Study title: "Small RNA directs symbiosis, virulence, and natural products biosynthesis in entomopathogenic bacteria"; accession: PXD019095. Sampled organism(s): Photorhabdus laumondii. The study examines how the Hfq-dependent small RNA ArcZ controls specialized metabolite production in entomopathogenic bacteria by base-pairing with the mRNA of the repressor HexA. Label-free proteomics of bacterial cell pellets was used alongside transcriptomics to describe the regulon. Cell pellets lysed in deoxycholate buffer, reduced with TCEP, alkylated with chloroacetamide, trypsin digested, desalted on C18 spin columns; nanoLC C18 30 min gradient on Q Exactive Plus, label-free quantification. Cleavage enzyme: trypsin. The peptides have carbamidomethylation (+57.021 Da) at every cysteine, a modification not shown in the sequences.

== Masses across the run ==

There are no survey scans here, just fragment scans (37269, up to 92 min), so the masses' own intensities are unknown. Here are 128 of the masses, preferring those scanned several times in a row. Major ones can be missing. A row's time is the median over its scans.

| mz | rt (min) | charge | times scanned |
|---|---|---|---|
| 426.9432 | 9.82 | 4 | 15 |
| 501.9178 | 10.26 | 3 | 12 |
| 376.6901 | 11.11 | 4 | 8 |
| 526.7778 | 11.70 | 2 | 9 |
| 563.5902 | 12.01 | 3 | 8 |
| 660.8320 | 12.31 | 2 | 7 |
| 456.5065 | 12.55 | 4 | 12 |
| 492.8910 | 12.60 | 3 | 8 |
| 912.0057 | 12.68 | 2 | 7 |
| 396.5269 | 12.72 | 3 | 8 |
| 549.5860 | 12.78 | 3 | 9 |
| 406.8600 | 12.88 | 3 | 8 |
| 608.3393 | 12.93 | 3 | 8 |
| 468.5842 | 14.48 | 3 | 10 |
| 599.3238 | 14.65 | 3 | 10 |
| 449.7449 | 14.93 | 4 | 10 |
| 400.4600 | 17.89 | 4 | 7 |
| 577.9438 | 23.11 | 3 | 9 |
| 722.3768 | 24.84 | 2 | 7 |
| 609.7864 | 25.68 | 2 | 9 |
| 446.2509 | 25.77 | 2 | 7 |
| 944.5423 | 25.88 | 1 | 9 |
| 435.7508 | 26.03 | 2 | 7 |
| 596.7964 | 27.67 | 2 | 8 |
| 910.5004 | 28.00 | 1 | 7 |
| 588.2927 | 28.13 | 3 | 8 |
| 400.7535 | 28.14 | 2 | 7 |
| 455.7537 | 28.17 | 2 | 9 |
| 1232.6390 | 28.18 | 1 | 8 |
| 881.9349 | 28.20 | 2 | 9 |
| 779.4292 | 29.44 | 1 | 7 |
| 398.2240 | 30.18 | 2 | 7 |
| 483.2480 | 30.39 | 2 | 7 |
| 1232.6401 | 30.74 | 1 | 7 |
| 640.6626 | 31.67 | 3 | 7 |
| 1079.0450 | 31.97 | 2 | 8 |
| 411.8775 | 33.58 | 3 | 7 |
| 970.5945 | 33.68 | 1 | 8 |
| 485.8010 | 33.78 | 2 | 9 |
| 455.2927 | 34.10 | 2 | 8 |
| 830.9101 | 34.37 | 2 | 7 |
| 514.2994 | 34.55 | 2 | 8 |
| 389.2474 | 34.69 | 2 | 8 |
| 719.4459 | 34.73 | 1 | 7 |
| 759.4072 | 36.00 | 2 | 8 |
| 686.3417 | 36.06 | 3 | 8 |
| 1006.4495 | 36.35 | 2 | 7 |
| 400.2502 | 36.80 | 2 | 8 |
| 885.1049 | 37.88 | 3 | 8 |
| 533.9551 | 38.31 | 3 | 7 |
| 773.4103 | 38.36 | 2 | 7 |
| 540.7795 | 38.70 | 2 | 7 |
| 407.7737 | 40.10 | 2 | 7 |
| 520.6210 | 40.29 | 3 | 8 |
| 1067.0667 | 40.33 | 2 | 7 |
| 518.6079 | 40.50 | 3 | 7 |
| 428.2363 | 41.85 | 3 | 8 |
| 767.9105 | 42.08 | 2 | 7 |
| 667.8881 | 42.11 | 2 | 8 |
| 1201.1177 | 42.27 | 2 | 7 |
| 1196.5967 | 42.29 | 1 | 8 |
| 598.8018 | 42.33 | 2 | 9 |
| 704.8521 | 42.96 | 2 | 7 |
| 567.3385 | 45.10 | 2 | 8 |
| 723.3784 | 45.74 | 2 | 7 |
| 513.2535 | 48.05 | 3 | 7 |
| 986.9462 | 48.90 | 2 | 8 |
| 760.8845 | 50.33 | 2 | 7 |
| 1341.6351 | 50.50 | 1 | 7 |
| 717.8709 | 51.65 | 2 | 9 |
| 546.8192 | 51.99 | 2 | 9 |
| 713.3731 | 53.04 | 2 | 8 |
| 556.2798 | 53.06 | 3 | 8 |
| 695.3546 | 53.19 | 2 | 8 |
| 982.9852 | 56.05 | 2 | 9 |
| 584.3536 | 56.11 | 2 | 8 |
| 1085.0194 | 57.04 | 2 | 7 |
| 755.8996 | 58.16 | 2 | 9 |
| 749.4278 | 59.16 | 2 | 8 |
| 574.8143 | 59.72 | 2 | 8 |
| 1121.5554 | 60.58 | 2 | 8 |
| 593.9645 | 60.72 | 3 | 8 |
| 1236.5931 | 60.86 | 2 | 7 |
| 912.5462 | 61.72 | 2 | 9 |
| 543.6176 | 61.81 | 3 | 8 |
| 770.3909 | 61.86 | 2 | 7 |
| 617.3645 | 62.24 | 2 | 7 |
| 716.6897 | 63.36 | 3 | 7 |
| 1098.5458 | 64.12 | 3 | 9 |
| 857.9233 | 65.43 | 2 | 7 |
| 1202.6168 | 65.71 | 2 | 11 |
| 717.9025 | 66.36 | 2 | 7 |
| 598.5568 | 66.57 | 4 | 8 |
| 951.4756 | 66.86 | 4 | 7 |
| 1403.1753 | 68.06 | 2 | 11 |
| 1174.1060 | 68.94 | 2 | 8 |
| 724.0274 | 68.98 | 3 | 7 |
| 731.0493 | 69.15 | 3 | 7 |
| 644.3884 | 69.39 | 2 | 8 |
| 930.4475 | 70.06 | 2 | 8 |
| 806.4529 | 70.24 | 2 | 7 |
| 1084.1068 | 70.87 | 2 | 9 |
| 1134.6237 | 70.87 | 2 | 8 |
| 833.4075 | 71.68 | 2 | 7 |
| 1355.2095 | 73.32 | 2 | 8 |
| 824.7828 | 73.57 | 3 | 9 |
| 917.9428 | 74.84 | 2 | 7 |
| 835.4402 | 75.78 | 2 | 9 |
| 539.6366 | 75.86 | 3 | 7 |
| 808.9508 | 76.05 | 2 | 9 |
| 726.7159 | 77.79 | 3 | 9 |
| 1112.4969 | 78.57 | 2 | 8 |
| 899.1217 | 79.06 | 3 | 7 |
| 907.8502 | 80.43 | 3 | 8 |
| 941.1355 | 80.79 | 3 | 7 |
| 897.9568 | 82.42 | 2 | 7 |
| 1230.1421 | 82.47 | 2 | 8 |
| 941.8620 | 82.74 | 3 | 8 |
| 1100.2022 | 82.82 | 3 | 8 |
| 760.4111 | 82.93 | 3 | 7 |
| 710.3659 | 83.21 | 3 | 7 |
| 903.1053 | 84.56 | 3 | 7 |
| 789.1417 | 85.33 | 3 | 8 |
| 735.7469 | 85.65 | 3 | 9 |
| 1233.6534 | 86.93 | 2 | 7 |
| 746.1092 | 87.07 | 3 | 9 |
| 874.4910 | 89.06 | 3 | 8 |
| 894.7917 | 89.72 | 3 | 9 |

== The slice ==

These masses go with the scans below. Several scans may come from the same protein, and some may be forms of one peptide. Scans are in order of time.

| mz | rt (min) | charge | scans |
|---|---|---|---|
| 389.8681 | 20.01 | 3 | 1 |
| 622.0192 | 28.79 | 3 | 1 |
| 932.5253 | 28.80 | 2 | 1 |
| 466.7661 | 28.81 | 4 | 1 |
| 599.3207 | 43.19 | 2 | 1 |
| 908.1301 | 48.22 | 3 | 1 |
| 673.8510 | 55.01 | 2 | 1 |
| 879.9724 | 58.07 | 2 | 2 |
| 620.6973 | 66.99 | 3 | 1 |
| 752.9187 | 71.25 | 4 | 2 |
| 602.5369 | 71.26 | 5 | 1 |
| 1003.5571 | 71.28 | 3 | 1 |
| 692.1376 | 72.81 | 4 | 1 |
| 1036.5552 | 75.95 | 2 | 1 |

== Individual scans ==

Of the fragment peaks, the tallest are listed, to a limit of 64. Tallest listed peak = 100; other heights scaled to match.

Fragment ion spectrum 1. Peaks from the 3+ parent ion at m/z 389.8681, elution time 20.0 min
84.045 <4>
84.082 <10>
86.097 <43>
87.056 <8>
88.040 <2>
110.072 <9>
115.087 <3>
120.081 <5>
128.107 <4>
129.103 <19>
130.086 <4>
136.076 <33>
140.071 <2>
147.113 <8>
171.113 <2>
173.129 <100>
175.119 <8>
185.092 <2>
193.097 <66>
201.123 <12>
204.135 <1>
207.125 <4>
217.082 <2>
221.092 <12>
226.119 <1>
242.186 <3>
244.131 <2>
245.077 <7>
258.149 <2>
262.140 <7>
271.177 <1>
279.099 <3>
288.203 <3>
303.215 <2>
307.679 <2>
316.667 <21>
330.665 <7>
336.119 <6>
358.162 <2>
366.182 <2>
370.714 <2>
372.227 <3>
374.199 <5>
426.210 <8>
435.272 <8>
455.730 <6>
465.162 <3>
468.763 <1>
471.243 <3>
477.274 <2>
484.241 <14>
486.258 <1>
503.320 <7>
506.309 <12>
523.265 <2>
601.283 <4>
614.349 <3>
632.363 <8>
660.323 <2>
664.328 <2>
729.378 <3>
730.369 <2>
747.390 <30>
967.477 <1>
Fragment annotation: 147.113 -> y1+ +K; 262.140 -> y2+ +D; 503.320 -> y4+ +IK; 632.363 -> y5+ +E; 747.390 -> y6+ +D; 374.199 -> y6++; 455.730 -> y7++ +Y; 967.477 -> y8+ +G; 484.241 -> y8++; 201.123 -> b2+ +SL; 258.149 -> b3+ +G; 129.103 -> y1-H2O+; 130.086 -> y1-NH3+; 244.131 -> y2-H2O+; 372.227 -> y3-H2O+; 614.349 -> y5-H2O+; 307.679 -> y5-H2O++; 729.378 -> y6-H2O+; 730.369 -> y6-NH3+; 173.129 -> a2+; 171.113 -> int. LG; 193.097 -> int. GY-CO; 217.082 -> int. DE-CO; 221.092 -> int. GY; 242.186 -> int. IK; 245.077 -> int. DE; 279.099 -> int. YD; 336.119 -> int. GYD; 358.162 -> int. DEI; 465.162 -> int. GYDE; 486.258 -> int. DEIK; 84.045 -> Imm-E-H2O; 84.082 -> Imm-K-NH3; 86.097 -> Imm-L/I; 88.040 -> Imm-D; 136.076 -> Imm-Y
Peptide call: SLGYDEIKDK
Reliability: firm, 99%
Not ruled out: n/a

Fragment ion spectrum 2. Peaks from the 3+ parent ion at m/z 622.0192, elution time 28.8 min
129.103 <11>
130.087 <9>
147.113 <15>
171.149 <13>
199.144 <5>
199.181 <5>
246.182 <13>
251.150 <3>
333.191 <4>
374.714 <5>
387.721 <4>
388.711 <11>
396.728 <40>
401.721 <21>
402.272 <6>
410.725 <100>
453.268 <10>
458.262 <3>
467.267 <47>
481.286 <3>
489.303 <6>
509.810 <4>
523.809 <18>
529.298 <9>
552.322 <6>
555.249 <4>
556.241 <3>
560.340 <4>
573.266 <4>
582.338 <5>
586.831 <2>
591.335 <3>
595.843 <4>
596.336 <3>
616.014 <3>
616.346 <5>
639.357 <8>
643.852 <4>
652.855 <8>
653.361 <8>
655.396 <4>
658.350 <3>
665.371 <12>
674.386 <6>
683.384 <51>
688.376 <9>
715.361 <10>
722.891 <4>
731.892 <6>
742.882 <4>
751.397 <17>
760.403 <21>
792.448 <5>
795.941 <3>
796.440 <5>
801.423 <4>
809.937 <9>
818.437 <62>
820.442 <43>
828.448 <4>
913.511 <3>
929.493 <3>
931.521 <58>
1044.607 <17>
Fragment annotation: 147.113 -> y1+ +K; 246.182 -> y2+ +V; 402.272 -> y4+ +GV; 489.303 -> y5+ +S; 560.340 -> y6+ +A; 674.386 -> y7+ +N; 818.437 -> y9+ +GS; 931.521 -> y10+ +L; 1044.607 -> y11+ +L; 591.335 -> y12++ +H; 481.286 -> b4+; 582.338 -> b5+ +T; 683.384 -> b6+ +T; 820.442 -> b7+ +H; 410.725 -> b7++; 467.267 -> b8++ +L; 523.809 -> b9++ +L; 552.322 -> b10++ +G; 652.855 -> b12++ +SN; 688.376 -> b13++ +A; 731.892 -> b14++ +S; 760.403 -> b15++ +G; 809.937 -> b16++ +V; 129.103 -> y1-H2O+; 130.087 -> y1-NH3+; 913.511 -> y10-H2O+; 665.371 -> b6-H2O+; 333.191 -> b6-H2O++; 401.721 -> b7-H2O++; 458.262 -> b8-H2O++; 586.831 -> b11-H2O++; 643.852 -> b12-H2O++; 722.891 -> b14-H2O++; 751.397 -> b15-H2O++; 655.396 -> a6+; 792.448 -> a7+; 616.014 -> precursor-H2O+++; 616.346 -> precursor-NH3+++; 171.149 -> int. VV-CO; 199.144 -> int. VV; 251.150 -> int. HL; 653.361 -> b12++ isotope
Peptide call: RPNITTHLLGSNASGVVK
Reliability: firm, 99%
Not ruled out: n/a

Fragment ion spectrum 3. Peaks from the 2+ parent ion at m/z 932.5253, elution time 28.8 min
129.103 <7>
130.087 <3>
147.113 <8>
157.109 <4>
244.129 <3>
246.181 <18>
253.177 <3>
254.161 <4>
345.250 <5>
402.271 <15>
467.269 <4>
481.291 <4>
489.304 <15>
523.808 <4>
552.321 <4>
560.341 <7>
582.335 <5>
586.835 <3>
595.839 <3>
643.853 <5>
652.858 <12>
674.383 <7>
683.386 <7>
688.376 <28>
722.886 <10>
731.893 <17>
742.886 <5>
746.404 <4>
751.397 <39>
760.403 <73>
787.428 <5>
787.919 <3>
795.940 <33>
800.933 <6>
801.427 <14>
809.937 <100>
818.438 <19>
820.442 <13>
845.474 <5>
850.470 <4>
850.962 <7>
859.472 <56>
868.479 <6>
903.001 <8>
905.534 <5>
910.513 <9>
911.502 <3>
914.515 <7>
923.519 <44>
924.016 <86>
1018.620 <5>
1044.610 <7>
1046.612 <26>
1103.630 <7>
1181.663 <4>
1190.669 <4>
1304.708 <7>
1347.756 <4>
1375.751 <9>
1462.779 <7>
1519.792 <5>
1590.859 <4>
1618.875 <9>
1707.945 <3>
Same neutral mass as scan 2, at another charge and at about the same time. Shared peaks include that scan's y1+, y2+, y4+, y5+, y6+, y7+, y9+ and y11+.
Fragment annotation: 147.113 -> y1+ +K; 246.181 -> y2+ +V; 345.250 -> y3+ +V; 402.271 -> y4+ +G; 489.304 -> y5+ +S; 560.341 -> y6+ +A; 674.383 -> y7+ +N; 818.438 -> y9+ +GS; 1044.610 -> y11+ +LL; 1181.663 -> y12+ +H; 1707.945 -> y17+; 254.161 -> b2+ +RP; 481.291 -> b4+ +NI; 582.335 -> b5+ +T; 683.386 -> b6+ +T; 820.442 -> b7+ +H; 1046.612 -> b9+ +LL; 523.808 -> b9++; 1103.630 -> b10+ +G; 552.321 -> b10++; 1190.669 -> b11+ +S; 595.839 -> b11++; 1304.708 -> b12+ +N; 652.858 -> b12++; 1375.751 -> b13+ +A; 688.376 -> b13++; 1462.779 -> b14+ +S; 731.893 -> b14++; 1519.792 -> b15+ +G; 760.403 -> b15++; 1618.875 -> b16+ +V; 809.937 -> b16++; 859.472 -> b17++ +V; 129.103 -> y1-H2O+; 130.087 -> y1-NH3+; 845.474 -> y17-H2O++; 586.835 -> b11-H2O++; 643.853 -> b12-H2O++; 722.886 -> b14-H2O++; 751.397 -> b15-H2O++; 800.933 -> b16-H2O++; 850.470 -> b17-H2O++; 850.962 -> b17-NH3++; 1018.620 -> a9+; 1347.756 -> a13+; 1590.859 -> a16+; 923.519 -> precursor-H2O++; 924.016 -> precursor-NH3++; 244.129 -> int. SGV
Peptide call: RPNITTHLLGSNASGVVK
Reliability: firm, 99%
Not ruled out: n/a

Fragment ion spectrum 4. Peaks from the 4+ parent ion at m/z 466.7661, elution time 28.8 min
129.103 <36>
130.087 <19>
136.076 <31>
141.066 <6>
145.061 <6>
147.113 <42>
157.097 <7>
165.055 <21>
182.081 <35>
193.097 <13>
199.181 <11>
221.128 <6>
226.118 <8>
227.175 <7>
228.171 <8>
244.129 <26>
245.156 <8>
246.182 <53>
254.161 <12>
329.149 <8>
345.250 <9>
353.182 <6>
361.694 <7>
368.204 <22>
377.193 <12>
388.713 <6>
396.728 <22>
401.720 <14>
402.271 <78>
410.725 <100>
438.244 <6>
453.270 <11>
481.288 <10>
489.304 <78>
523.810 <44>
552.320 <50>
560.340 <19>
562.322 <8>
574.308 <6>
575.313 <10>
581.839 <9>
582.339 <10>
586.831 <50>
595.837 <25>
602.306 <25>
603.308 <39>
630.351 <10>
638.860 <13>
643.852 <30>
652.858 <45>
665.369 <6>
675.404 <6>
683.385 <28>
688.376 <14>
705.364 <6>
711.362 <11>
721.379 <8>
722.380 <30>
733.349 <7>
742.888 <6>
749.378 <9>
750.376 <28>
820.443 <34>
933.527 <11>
The same neutral mass as scan 2, at another charge and at about the same time. Recurring here: scan 2's b10++, b12++, b13++, y1+, y2+, y4+, y5+ and y6+.
Fragment annotation: 147.113 -> y1+ +K; 246.182 -> y2+ +V; 345.250 -> y3+ +V; 402.271 -> y4+ +G; 489.304 -> y5+ +S; 245.156 -> y5++; 560.340 -> y6+ +A; 254.161 -> b2+ +RP; 368.204 -> b3+ +N; 481.288 -> b4+ +I; 582.339 -> b5+ +T; 683.385 -> b6+ +T; 820.443 -> b7+ +H; 410.725 -> b7++; 933.527 -> b8+ +L; 523.810 -> b9++ +L; 552.320 -> b10++ +G; 595.837 -> b11++ +S; 652.858 -> b12++ +N; 688.376 -> b13++ +A; 129.103 -> y1-H2O+; 130.087 -> y1-NH3+; 228.171 -> y2-H2O+; 665.369 -> b6-H2O+; 401.720 -> b7-H2O++; 586.831 -> b11-H2O++; 643.852 -> b12-H2O++; 145.061 -> int. GS; 157.097 -> int. GV; 199.181 -> int. LL-CO; 226.118 -> int. SGV-H2O; 227.175 -> int. LL; 244.129 -> int. SGV
Peptide call: RPNITTHLLGSNASGVVK
Reliability: firm, 99%
Not ruled out: n/a

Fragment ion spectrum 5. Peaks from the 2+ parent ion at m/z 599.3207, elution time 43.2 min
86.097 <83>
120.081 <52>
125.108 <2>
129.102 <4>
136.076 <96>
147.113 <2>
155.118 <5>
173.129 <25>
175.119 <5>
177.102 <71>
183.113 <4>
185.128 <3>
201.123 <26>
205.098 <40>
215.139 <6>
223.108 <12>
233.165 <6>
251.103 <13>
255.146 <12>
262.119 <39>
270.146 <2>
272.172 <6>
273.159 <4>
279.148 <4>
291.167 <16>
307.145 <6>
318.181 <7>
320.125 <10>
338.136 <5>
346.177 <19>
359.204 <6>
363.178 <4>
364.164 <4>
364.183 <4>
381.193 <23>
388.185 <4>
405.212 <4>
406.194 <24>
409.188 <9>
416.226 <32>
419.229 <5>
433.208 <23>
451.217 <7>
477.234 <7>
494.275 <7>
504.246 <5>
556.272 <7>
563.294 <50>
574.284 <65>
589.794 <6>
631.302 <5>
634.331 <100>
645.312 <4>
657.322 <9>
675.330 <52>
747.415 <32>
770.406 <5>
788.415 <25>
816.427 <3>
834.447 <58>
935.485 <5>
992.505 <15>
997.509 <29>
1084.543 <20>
Fragment annotation: 175.119 -> y1+ +R; 272.172 -> y2+ +P; 359.204 -> y3+ +S; 416.226 -> y4+ +G; 563.294 -> y5+ +F; 634.331 -> y6+ +A; 747.415 -> y7+ +I; 834.447 -> y8+ +S; 997.509 -> y9+ +Y; 1084.543 -> y10+ +S; 201.123 -> b2+ +LS; 364.183 -> b3+ +Y; 451.217 -> b4+ +S; 255.146 -> y2-NH3+; 183.113 -> b2-H2O+; 346.177 -> b3-H2O+; 433.208 -> b4-H2O+; 173.129 -> a2+; 185.128 -> int. IA; 223.108 -> int. SY-CO; 251.103 -> int. SY; 320.125 -> int. SYS-H2O; 338.136 -> int. SYS; 419.229 -> int. SIAF; 86.097 -> Imm-L/I; 120.081 -> Imm-F; 136.076 -> Imm-Y
Peptide call: LSYSIAFGSPR
Reliability: good, 90%
Not ruled out: n/a
Likely also present: GFGFITPADGSK [z=2] - 147.113 -> y1+; 205.098 -> b2+; 262.119 -> b3+; 291.167 -> y3+; 406.194 -> y4+; 409.188 -> b4+; 477.234 -> y5+; 574.284 -> y6+; 675.330 -> y7+; 788.415 -> y8+; 935.485 -> y9+; 992.505 -> y10+

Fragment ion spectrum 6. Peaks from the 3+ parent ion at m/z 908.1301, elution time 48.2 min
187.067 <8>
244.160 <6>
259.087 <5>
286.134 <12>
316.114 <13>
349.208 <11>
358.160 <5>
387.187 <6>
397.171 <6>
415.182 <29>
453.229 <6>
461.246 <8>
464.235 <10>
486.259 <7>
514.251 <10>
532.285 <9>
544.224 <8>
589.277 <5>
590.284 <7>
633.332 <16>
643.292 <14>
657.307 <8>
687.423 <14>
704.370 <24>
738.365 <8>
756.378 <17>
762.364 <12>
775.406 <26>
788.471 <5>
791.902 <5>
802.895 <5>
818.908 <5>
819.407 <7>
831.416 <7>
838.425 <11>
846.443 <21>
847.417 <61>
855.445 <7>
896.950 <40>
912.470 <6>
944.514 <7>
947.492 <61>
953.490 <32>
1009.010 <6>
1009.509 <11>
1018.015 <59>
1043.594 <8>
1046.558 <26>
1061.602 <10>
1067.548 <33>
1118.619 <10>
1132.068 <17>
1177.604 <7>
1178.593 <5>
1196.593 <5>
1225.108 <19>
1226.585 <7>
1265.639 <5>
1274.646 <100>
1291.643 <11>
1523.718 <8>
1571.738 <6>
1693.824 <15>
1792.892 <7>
Fragment annotation: none
Peptide call: unknown

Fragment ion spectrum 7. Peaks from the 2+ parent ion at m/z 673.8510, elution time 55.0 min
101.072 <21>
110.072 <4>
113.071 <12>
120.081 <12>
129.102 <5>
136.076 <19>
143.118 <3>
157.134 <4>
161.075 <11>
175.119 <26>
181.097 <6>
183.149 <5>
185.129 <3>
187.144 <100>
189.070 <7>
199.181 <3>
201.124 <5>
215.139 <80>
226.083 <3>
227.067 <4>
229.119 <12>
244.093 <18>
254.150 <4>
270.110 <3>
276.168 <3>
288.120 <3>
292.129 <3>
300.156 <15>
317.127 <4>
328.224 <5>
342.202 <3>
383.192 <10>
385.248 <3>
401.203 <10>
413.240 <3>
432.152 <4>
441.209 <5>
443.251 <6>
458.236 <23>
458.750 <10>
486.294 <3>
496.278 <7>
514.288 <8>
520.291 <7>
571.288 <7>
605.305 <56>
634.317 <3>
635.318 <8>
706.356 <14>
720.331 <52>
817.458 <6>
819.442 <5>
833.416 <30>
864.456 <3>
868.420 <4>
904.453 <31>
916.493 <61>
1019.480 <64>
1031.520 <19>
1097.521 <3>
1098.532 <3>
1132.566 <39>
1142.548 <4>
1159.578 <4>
Fragment annotation: 175.119 -> y1+ +R; 458.236 -> y4+ +PAD; 605.305 -> y5+ +F; 720.331 -> y6+ +D; 833.416 -> y7+ +I; 904.453 -> y8+ +A; 1019.480 -> y9+ +D; 1132.566 -> y10+ +I; 215.139 -> b2+ +TL; 328.224 -> b3+ +I; 443.251 -> b4+ +D; 514.288 -> b5+ +A; 441.209 -> y4-NH3+; 496.278 -> b5-H2O+; 187.144 -> a2+; 486.294 -> a5+; 157.134 -> int. AI-CO; 185.129 -> int. AI; 201.124 -> int. ID-CO; 229.119 -> int. ID; 300.156 -> int. IDA; 342.202 -> int. LID; 413.240 -> int. LIDA; 120.081 -> Imm-F
Peptide call: TLIDAIDFPADR
Reliability: firm, 99%
Not ruled out: n/a

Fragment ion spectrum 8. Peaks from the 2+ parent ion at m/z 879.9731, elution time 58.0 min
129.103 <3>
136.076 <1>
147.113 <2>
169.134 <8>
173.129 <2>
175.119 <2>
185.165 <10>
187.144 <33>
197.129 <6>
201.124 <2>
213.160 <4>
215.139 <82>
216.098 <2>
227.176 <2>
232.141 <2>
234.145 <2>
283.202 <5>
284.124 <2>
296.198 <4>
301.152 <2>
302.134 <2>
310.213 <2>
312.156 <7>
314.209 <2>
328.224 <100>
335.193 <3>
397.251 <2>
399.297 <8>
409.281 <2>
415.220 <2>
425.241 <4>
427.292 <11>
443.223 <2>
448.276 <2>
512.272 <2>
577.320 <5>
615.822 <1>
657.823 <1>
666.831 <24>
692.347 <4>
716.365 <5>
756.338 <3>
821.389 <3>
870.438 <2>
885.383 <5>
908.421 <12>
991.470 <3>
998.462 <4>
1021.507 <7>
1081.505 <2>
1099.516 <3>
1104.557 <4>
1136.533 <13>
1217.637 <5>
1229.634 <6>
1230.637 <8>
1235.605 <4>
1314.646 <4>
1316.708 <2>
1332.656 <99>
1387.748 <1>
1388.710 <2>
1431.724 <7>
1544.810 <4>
Fragment annotation: 147.113 -> y1+ +K; 234.145 -> y2+ +S; 335.193 -> y3+ +T; 448.276 -> y4+ +L; 577.320 -> y5+ +E; 692.347 -> y6+ +D; 821.389 -> y7+ +E; 908.421 -> y8+ +S; 1021.507 -> y9+ +I; 1136.533 -> y10+ +D; 1235.605 -> y11+ +V; 1332.656 -> y12+ +P; 666.831 -> y12++; 1431.724 -> y13+ +V; 716.365 -> y13++; 1544.810 -> y14+ +L; 215.139 -> b2+ +TI; 328.224 -> b3+ +L; 427.292 -> b4+ +V; 129.103 -> y1-H2O+; 1314.646 -> y12-H2O+; 657.823 -> y12-H2O++; 197.129 -> b2-H2O+; 310.213 -> b3-H2O+; 409.281 -> b4-H2O+; 187.144 -> a2+; 399.297 -> a4+; 173.129 -> int. IS-CO; 185.165 -> int. LV-CO; 201.124 -> int. IS; 213.160 -> int. LV; 227.176 -> int. IL; 296.198 -> int. VPV; 312.156 -> int. PVD; 415.220 -> int. VDIS; 425.241 -> int. PVDI; 512.272 -> int. PVDIS
Peptide call: TILVPVDISEDELTSK
Reliability: firm, 99%
Not ruled out: n/a

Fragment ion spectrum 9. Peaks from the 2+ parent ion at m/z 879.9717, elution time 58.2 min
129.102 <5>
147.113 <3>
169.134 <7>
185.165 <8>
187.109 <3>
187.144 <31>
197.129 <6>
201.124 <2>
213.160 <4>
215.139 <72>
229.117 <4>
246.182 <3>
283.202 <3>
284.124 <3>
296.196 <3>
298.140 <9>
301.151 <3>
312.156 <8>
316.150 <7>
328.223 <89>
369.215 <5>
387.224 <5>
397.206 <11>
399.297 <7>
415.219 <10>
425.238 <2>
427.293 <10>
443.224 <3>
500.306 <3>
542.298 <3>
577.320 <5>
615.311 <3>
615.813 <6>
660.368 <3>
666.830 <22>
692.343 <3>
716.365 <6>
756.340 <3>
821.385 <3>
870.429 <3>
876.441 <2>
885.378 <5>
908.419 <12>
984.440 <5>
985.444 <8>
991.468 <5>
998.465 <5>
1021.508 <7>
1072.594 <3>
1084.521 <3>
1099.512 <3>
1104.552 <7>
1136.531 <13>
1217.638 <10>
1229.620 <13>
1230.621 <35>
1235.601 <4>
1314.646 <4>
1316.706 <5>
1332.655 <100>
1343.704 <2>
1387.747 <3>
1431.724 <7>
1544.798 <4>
The same precursor as scan 8 and at about the same time. The peaks in common include that scan's y9+, y10+, y11+, y12+, y12++, y13+, y13++ and y14+.
Fragment annotation: 147.113 -> y1+ +K; 577.320 -> y5+; 692.343 -> y6+ +D; 821.385 -> y7+ +E; 908.419 -> y8+ +S; 1021.508 -> y9+ +I; 1136.531 -> y10+ +D; 1235.601 -> y11+ +V; 1332.655 -> y12+ +P; 666.830 -> y12++; 1431.724 -> y13+ +V; 716.365 -> y13++; 1544.798 -> y14+ +L; 215.139 -> b2+ +TI; 328.223 -> b3+ +L; 427.293 -> b4+ +V; 129.102 -> y1-H2O+; 1314.646 -> y12-H2O+; 197.129 -> b2-H2O+; 187.144 -> a2+; 399.297 -> a4+; 185.165 -> int. LV-CO; 201.124 -> int. IS; 213.160 -> int. LV; 229.117 -> int. DI; 296.196 -> int. VPV; 298.140 -> int. DIS-H2O; 312.156 -> int. PVD; 316.150 -> int. DIS; 415.219 -> int. VDIS; 425.238 -> int. PVDI
Peptide call: TILVPVDISEDELTSK
Reliability: firm, 99%
Not ruled out: n/a

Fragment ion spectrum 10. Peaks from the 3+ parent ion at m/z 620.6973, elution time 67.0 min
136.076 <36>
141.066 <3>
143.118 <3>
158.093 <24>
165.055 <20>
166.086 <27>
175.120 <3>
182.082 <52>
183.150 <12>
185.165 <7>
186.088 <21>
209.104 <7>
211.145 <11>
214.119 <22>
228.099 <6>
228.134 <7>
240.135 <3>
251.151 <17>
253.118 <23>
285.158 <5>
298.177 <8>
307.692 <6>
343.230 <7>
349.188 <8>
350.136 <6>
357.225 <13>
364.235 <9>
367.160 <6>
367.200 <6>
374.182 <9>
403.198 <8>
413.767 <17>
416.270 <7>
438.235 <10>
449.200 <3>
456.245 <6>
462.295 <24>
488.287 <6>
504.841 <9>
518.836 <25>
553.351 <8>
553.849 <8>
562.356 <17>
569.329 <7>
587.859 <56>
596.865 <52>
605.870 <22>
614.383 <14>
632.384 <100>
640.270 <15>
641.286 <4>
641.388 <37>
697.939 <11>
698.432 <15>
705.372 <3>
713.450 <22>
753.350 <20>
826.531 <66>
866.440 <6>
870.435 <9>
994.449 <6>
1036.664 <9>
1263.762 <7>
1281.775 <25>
Fragment annotation: 182.082 -> y1+ +Y; 253.118 -> y2+ +A; 367.160 -> y3+ +N; 251.151 -> b2+ +LH; 364.235 -> b3+ +I; 614.383 -> b5+ +LH; 307.692 -> b5++; 713.450 -> b6+ +V; 357.225 -> b6++; 826.531 -> b7+ +L; 413.767 -> b7++; 462.295 -> b8++ +P; 1036.664 -> b9+ +I; 518.836 -> b9++; 562.356 -> b10++ +S; 605.870 -> b11++ +S; 1281.775 -> b12+ +A; 641.388 -> b12++; 697.939 -> b13++ +I; 350.136 -> y3-NH3+; 449.200 -> y4-NH3+; 553.351 -> b10-H2O++; 596.865 -> b11-H2O++; 1263.762 -> b12-H2O+; 632.384 -> b12-H2O++; 158.093 -> int. NA-CO; 183.150 -> int. LP-CO; 186.088 -> int. NA; 211.145 -> int. LP; 214.119 -> int. VN; 285.158 -> int. VNA; 298.177 -> int. PIS; 456.245 -> int. PISSA; 569.329 -> int. PISSAI; 136.076 -> Imm-Y; 553.849 -> b10-H2O++ isotope; 698.432 -> b13++ isotope
Peptide call: LHILHVLPISSAIVNAY
Reliability: firm, 99%
Not ruled out: n/a

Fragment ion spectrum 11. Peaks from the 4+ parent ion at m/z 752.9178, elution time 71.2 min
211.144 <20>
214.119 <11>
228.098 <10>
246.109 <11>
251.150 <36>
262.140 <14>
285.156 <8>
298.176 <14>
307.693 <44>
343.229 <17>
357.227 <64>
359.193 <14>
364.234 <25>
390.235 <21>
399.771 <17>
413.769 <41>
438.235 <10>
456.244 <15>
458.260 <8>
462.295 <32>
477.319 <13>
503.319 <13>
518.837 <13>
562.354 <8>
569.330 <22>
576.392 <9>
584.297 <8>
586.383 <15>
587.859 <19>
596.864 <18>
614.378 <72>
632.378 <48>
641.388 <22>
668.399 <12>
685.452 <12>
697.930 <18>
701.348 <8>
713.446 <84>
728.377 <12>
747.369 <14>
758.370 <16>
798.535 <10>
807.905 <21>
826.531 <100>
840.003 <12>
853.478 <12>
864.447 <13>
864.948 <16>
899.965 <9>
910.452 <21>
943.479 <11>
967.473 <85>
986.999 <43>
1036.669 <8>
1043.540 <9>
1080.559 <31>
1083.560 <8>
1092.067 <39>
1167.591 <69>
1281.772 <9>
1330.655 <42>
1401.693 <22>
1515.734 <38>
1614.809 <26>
Relative to scan 10, the neutral mass is about 1148.57 Da heavier. Recurring here: that scan's b7++, b8++, b9+, b9++, b10++, b12+, b12++ and b13++. Shifted by that mass: that scan's y1+ to 1330.655 (y11+ here), y2+ to 1401.693 (y12+ here), y3+ to 1515.734 (y13+ here).
Fragment annotation: 262.140 -> y2+ +DK; 390.235 -> y3+ +K; 503.319 -> y4+ +I; 910.452 -> y7+ +YDE; 967.473 -> y8+ +G; 1080.559 -> y9+ +L; 1167.591 -> y10+ +S; 584.297 -> y10++; 1330.655 -> y11+ +Y; 1401.693 -> y12+ +A; 701.348 -> y12++; 1515.734 -> y13+ +N; 758.370 -> y13++; 1614.809 -> y14+ +V; 807.905 -> y14++; 864.447 -> y15++ +I; 899.965 -> y16++ +A; 943.479 -> y17++ +S; 986.999 -> y18++ +S; 1043.540 -> y19++ +I; 1092.067 -> y20++ +P; 728.377 -> y20+++; 251.150 -> b2+ +LH; 364.234 -> b3+ +I; 477.319 -> b4+ +L; 614.378 -> b5+ +H; 307.693 -> b5++; 713.446 -> b6+ +V; 357.227 -> b6++; 826.531 -> b7+ +L; 413.769 -> b7++; 462.295 -> b8++ +P; 1036.669 -> b9+ +I; 518.837 -> b9++; 562.354 -> b10++ +S; 1281.772 -> b12+ +SA; 641.388 -> b12++; 697.930 -> b13++ +I; 840.003 -> b16++ +VNA; 1083.560 -> y20-NH3++; 596.864 -> b11-H2O++; 586.383 -> a5+; 685.452 -> a6+; 798.535 -> a7+; 211.144 -> int. LP; 214.119 -> int. VN; 228.098 -> int. SSA-H2O; 246.109 -> int. SSA; 285.156 -> int. VNA; 298.176 -> int. PIS; 359.193 -> int. ISSA; 456.244 -> int. PISSA; 569.330 -> int. PISSAI; 864.948 -> y15++ isotope
Peptide call: LHILHVLPISSAIVNAYSLGYDEIKDK
Reliability: firm, 99%
Not ruled out: n/a

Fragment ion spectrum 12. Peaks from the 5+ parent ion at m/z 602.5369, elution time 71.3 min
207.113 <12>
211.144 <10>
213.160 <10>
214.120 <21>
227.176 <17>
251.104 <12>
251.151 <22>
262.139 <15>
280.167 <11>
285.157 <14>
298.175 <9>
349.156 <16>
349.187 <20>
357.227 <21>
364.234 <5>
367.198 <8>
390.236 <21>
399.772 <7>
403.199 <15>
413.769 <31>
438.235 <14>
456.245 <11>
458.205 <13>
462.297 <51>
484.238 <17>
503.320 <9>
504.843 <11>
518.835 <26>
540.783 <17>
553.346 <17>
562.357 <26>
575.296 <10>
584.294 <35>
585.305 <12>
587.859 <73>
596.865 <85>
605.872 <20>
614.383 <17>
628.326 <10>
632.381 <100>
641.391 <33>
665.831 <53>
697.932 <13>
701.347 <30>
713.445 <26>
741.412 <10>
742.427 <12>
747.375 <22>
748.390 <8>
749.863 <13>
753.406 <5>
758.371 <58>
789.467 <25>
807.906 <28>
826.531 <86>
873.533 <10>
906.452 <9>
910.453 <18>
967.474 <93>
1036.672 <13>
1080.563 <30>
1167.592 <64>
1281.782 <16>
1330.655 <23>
Same neutral mass as scan 11, in a different charge state and at about the same time. Shared peaks include that scan's y8+, y9+, y10+, y10++, y11+, y12++, y13++ and y14++.
Fragment annotation: 262.139 -> y2+ +DK; 390.236 -> y3+ +K; 503.320 -> y4+ +I; 910.453 -> y7+ +YDE; 967.474 -> y8+ +G; 484.238 -> y8++; 1080.563 -> y9+ +L; 540.783 -> y9++; 1167.592 -> y10+ +S; 584.294 -> y10++; 1330.655 -> y11+ +Y; 665.831 -> y11++; 701.347 -> y12++ +A; 758.371 -> y13++ +N; 807.906 -> y14++ +V; 251.151 -> b2+ +LH; 364.234 -> b3+ +I; 614.383 -> b5+ +LH; 713.445 -> b6+ +V; 357.227 -> b6++; 826.531 -> b7+ +L; 413.769 -> b7++; 462.297 -> b8++ +P; 1036.672 -> b9+ +I; 518.835 -> b9++; 562.357 -> b10++ +S; 605.872 -> b11++ +S; 1281.782 -> b12+ +A; 641.391 -> b12++; 697.932 -> b13++ +I; 575.296 -> y10-H2O++; 749.863 -> y13-NH3++; 553.346 -> b10-H2O++; 596.865 -> b11-H2O++; 211.144 -> int. LP; 213.160 -> int. VL; 214.120 -> int. VN; 227.176 -> int. IL; 251.104 -> int. YS; 280.167 -> int. PIS-H2O; 285.157 -> int. VNA; 298.175 -> int. PIS; 349.156 -> int. NAY; 456.245 -> int. PISSA
Peptide call: LHILHVLPISSAIVNAYSLGYDEIKDK
Reliability: firm, 99%
Not ruled out: n/a

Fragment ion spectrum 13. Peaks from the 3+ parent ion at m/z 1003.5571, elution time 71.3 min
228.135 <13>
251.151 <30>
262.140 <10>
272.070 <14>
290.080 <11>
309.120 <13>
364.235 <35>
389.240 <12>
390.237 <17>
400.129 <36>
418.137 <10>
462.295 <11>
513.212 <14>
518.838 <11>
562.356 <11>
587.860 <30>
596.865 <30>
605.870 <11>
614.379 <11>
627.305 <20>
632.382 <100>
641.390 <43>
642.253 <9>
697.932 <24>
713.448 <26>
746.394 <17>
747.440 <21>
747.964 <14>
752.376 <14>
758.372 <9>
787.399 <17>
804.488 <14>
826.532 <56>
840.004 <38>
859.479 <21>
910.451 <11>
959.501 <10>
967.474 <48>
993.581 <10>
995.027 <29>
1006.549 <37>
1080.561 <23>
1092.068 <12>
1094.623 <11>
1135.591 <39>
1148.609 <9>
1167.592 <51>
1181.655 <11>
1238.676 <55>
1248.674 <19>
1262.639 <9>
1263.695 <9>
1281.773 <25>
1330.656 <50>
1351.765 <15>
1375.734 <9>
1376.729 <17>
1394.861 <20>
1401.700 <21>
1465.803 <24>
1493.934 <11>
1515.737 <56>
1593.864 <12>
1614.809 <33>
Same neutral mass as scan 12, in a different charge state and at about the same time. Recurring here: that scan's y2+, y3+, y7+, y8+, y9+, y10+, y11+ and y13++.
Fragment annotation: 262.140 -> y2+ +DK; 390.237 -> y3+ +K; 910.451 -> y7+; 967.474 -> y8+ +G; 1080.561 -> y9+ +L; 1167.592 -> y10+ +S; 1330.656 -> y11+ +Y; 1401.700 -> y12+ +A; 1515.737 -> y13+ +N; 758.372 -> y13++; 1614.809 -> y14+ +V; 1092.068 -> y20++; 1148.609 -> y21++ +L; 251.151 -> b2+ +LH; 364.235 -> b3+ +I; 614.379 -> b5+ +LH; 713.448 -> b6+ +V; 826.532 -> b7+ +L; 462.295 -> b8++ +P; 518.838 -> b9++ +I; 562.356 -> b10++ +S; 605.870 -> b11++ +S; 1281.773 -> b12+ +A; 641.390 -> b12++; 1394.861 -> b13+ +I; 697.932 -> b13++; 1493.934 -> b14+ +V; 804.488 -> b15++ +N; 840.004 -> b16++ +A; 596.865 -> b11-H2O++
Peptide call: LHILHVLPISSAIVNAYSLGYDEIKDK
Reliability: firm, 99%
Not ruled out: n/a
Likely also present: QVWQNLGSTFVSATLLSR [z=2] - 228.135 -> b2+; 747.440 -> y7+; 993.581 -> y9+; 1094.623 -> y10+; 1181.655 -> y11+; 1238.676 -> y12+; 1351.765 -> y13+; 1465.803 -> y14+; 1593.864 -> y15+

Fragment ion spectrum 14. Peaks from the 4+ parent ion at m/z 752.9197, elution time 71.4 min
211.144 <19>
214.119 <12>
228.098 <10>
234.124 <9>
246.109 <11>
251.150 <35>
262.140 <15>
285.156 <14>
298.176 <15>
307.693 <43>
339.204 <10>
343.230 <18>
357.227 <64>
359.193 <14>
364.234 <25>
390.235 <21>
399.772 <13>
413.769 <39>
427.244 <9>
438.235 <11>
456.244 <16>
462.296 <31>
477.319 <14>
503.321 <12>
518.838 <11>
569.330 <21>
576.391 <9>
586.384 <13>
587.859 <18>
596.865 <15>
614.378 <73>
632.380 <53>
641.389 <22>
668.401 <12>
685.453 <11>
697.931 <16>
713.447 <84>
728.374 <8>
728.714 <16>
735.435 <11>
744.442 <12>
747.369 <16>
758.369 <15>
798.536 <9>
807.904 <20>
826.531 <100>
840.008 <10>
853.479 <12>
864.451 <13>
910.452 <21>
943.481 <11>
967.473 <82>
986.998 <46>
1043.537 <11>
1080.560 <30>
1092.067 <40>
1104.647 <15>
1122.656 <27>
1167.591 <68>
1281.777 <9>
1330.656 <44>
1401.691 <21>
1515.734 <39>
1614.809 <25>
The same neutral mass as scan 13, in a different charge state and at about the same time. Shared peaks include scan 13's y9+, y10+, y11+, y12+, y13+, y13++, y14+ and y20++.
Fragment annotation: 262.140 -> y2+ +DK; 390.235 -> y3+ +K; 503.321 -> y4+ +I; 910.452 -> y7+ +YDE; 967.473 -> y8+ +G; 1080.560 -> y9+ +L; 1167.591 -> y10+ +S; 1330.656 -> y11+ +Y; 1401.691 -> y12+ +A; 1515.734 -> y13+ +N; 758.369 -> y13++; 1614.809 -> y14+ +V; 807.904 -> y14++; 864.451 -> y15++ +I; 943.481 -> y17++ +SA; 986.998 -> y18++ +S; 1043.537 -> y19++ +I; 1092.067 -> y20++ +P; 728.374 -> y20+++; 251.150 -> b2+ +LH; 364.234 -> b3+ +I; 477.319 -> b4+ +L; 614.378 -> b5+ +H; 307.693 -> b5++; 713.447 -> b6+ +V; 357.227 -> b6++; 826.531 -> b7+ +L; 413.769 -> b7++; 462.296 -> b8++ +P; 518.838 -> b9++ +I; 1281.777 -> b12+ +SSA; 641.389 -> b12++; 697.931 -> b13++ +I; 840.008 -> b16++ +VNA; 596.865 -> b11-H2O++; 586.384 -> a5+; 685.453 -> a6+; 798.536 -> a7+; 211.144 -> int. LP; 214.119 -> int. VN; 228.098 -> int. SSA-H2O; 246.109 -> int. SSA; 285.156 -> int. VNA; 298.176 -> int. PIS; 359.193 -> int. ISSA; 456.244 -> int. PISSA; 569.330 -> int. PISSAI; 728.714 -> y20+++ isotope
Peptide call: LHILHVLPISSAIVNAYSLGYDEIKDK
Reliability: firm, 99%
Not ruled out: n/a

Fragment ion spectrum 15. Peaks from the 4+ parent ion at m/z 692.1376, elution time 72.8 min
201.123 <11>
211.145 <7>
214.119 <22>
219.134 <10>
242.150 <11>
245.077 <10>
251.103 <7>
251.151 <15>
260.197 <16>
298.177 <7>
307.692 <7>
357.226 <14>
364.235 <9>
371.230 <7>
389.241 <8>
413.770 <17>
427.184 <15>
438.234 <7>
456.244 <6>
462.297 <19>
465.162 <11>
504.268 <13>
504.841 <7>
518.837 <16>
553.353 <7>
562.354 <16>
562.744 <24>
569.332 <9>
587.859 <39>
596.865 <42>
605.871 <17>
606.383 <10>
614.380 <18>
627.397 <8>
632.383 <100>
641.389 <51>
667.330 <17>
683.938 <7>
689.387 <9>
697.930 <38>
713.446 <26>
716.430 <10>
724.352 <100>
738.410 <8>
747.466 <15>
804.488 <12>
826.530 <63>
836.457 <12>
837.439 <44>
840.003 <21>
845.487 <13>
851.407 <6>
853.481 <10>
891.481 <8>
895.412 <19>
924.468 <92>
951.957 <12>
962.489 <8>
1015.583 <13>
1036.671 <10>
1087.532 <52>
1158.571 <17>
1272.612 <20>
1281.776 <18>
Against scan 11, the neutral mass is about 243.12 Da lighter. Recurring here: scan 11's b8++, b9+, b9++, b10++, b12+, b12++, b13++ and b16++. Moved by the same mass: that scan's y4+ to 260.197 (y2+ here), y7+ to 667.330 (y5+ here), y8+ to 724.352 (y6+ here), y9+ to 837.439 (y7+ here), y10+ to 924.468 (y8+ here).
Fragment annotation: 260.197 -> y2+ +IK; 389.241 -> y3+ +E; 504.268 -> y4+ +D; 667.330 -> y5+ +Y; 724.352 -> y6+ +G; 837.439 -> y7+ +L; 924.468 -> y8+ +S; 1087.532 -> y9+ +Y; 1158.571 -> y10+ +A; 1272.612 -> y11+ +N; 251.151 -> b2+ +LH; 364.235 -> b3+ +I; 614.380 -> b5+ +LH; 307.692 -> b5++; 713.446 -> b6+ +V; 357.226 -> b6++; 826.530 -> b7+ +L; 413.770 -> b7++; 462.297 -> b8++ +P; 1036.671 -> b9+ +I; 518.837 -> b9++; 562.354 -> b10++ +S; 605.871 -> b11++ +S; 1281.776 -> b12+ +A; 641.389 -> b12++; 697.930 -> b13++ +I; 747.466 -> b14++ +V; 804.488 -> b15++ +N; 840.003 -> b16++ +A; 371.230 -> y3-H2O+; 553.353 -> b10-H2O++; 596.865 -> b11-H2O++; 632.383 -> b12-H2O++; 201.123 -> int. IS; 211.145 -> int. LP; 214.119 -> int. VN; 245.077 -> int. DE; 251.103 -> int. YS; 298.177 -> int. PIS; 456.244 -> int. PISSA; 465.162 -> int. GYDE; 569.332 -> int. PISSAI
Peptide call: LHILHVLPISSAIVNAYSLGYDEIK
Reliability: firm, 99%
Not ruled out: n/a

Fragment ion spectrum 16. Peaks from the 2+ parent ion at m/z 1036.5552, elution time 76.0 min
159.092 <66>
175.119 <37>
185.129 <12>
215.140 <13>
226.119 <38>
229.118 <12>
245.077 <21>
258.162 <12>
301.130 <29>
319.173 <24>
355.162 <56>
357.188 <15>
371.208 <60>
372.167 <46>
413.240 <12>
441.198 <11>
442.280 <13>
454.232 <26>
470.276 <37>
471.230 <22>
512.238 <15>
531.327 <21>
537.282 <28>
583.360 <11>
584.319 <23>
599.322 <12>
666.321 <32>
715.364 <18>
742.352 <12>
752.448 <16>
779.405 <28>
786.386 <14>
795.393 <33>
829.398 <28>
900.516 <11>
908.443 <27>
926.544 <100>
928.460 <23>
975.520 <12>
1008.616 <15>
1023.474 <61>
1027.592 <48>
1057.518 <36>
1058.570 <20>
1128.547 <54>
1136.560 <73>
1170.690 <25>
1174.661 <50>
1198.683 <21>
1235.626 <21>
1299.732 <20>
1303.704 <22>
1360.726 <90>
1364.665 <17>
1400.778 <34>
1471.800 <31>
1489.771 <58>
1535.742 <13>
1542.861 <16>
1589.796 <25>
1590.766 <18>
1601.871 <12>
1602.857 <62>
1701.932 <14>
Fragment annotation: 175.119 -> y1+ +R; 319.173 -> y3+ +GS; 531.327 -> y5+ +VI; 1170.690 -> y11+; 1299.732 -> y12+ +E; 1400.778 -> y13+ +T; 1471.800 -> y14+ +A; 1542.861 -> y15+ +A; 245.077 -> b2+ +DE; 926.544 -> y9-NH3+; 441.198 -> b4-H2O+; 512.238 -> b5-H2O+
Peptide call: DEITAAATEINADLIVIGSR
Reliability: good, 90%
Not ruled out: n/a

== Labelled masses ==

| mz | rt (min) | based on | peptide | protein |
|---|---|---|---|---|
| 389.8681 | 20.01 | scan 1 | SLGYDEIKDK | Universal stress protein (A0A6L9JL18) |
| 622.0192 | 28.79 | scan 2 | RPNITTHLLGSNASGVVK | Universal stress protein (A0A6L9JL18) |
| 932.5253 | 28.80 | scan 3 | RPNITTHLLGSNASGVVK | Universal stress protein (A0A6L9JL18) |
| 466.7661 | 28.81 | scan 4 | RPNITTHLLGSNASGVVK | Universal stress protein (A0A6L9JL18) |
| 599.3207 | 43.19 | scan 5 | LSYSIAFGSPR | Universal stress protein (A0A6L9JL18) |
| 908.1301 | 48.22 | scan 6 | no label | - |
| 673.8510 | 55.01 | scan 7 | TLIDAIDFPADR | Universal stress protein (A0A6L9JL18) |
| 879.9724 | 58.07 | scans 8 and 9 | TILVPVDISEDELTSK | Universal stress protein (A0A6L9JL18) |
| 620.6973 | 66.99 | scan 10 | LHILHVLPISSAIVNAY | Universal stress protein (A0A6L9JL18) |
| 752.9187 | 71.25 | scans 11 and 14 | LHILHVLPISSAIVNAYSLGYDEIKDK | Universal stress protein (A0A6L9JL18) |
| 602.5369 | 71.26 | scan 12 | LHILHVLPISSAIVNAYSLGYDEIKDK | Universal stress protein (A0A6L9JL18) |
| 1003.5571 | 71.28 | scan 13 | LHILHVLPISSAIVNAYSLGYDEIKDK | Universal stress protein (A0A6L9JL18) |
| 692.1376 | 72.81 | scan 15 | LHILHVLPISSAIVNAYSLGYDEIK | Universal stress protein (A0A6L9JL18) |
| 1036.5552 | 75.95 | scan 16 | DEITAAATEINADLIVIGSR | Universal stress protein (A0A6L9JL18) |

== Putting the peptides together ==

- Scans 1, 2, 3, 4, 5, 7, 8, 9, 10, 11, 12, 13, 14, 15 and 16: 9 peptides of Universal stress protein (GPY51_08175, A0A6L9JL18). These scans cover residues 4-19, 35-61 and 72-132 of its 142 residues.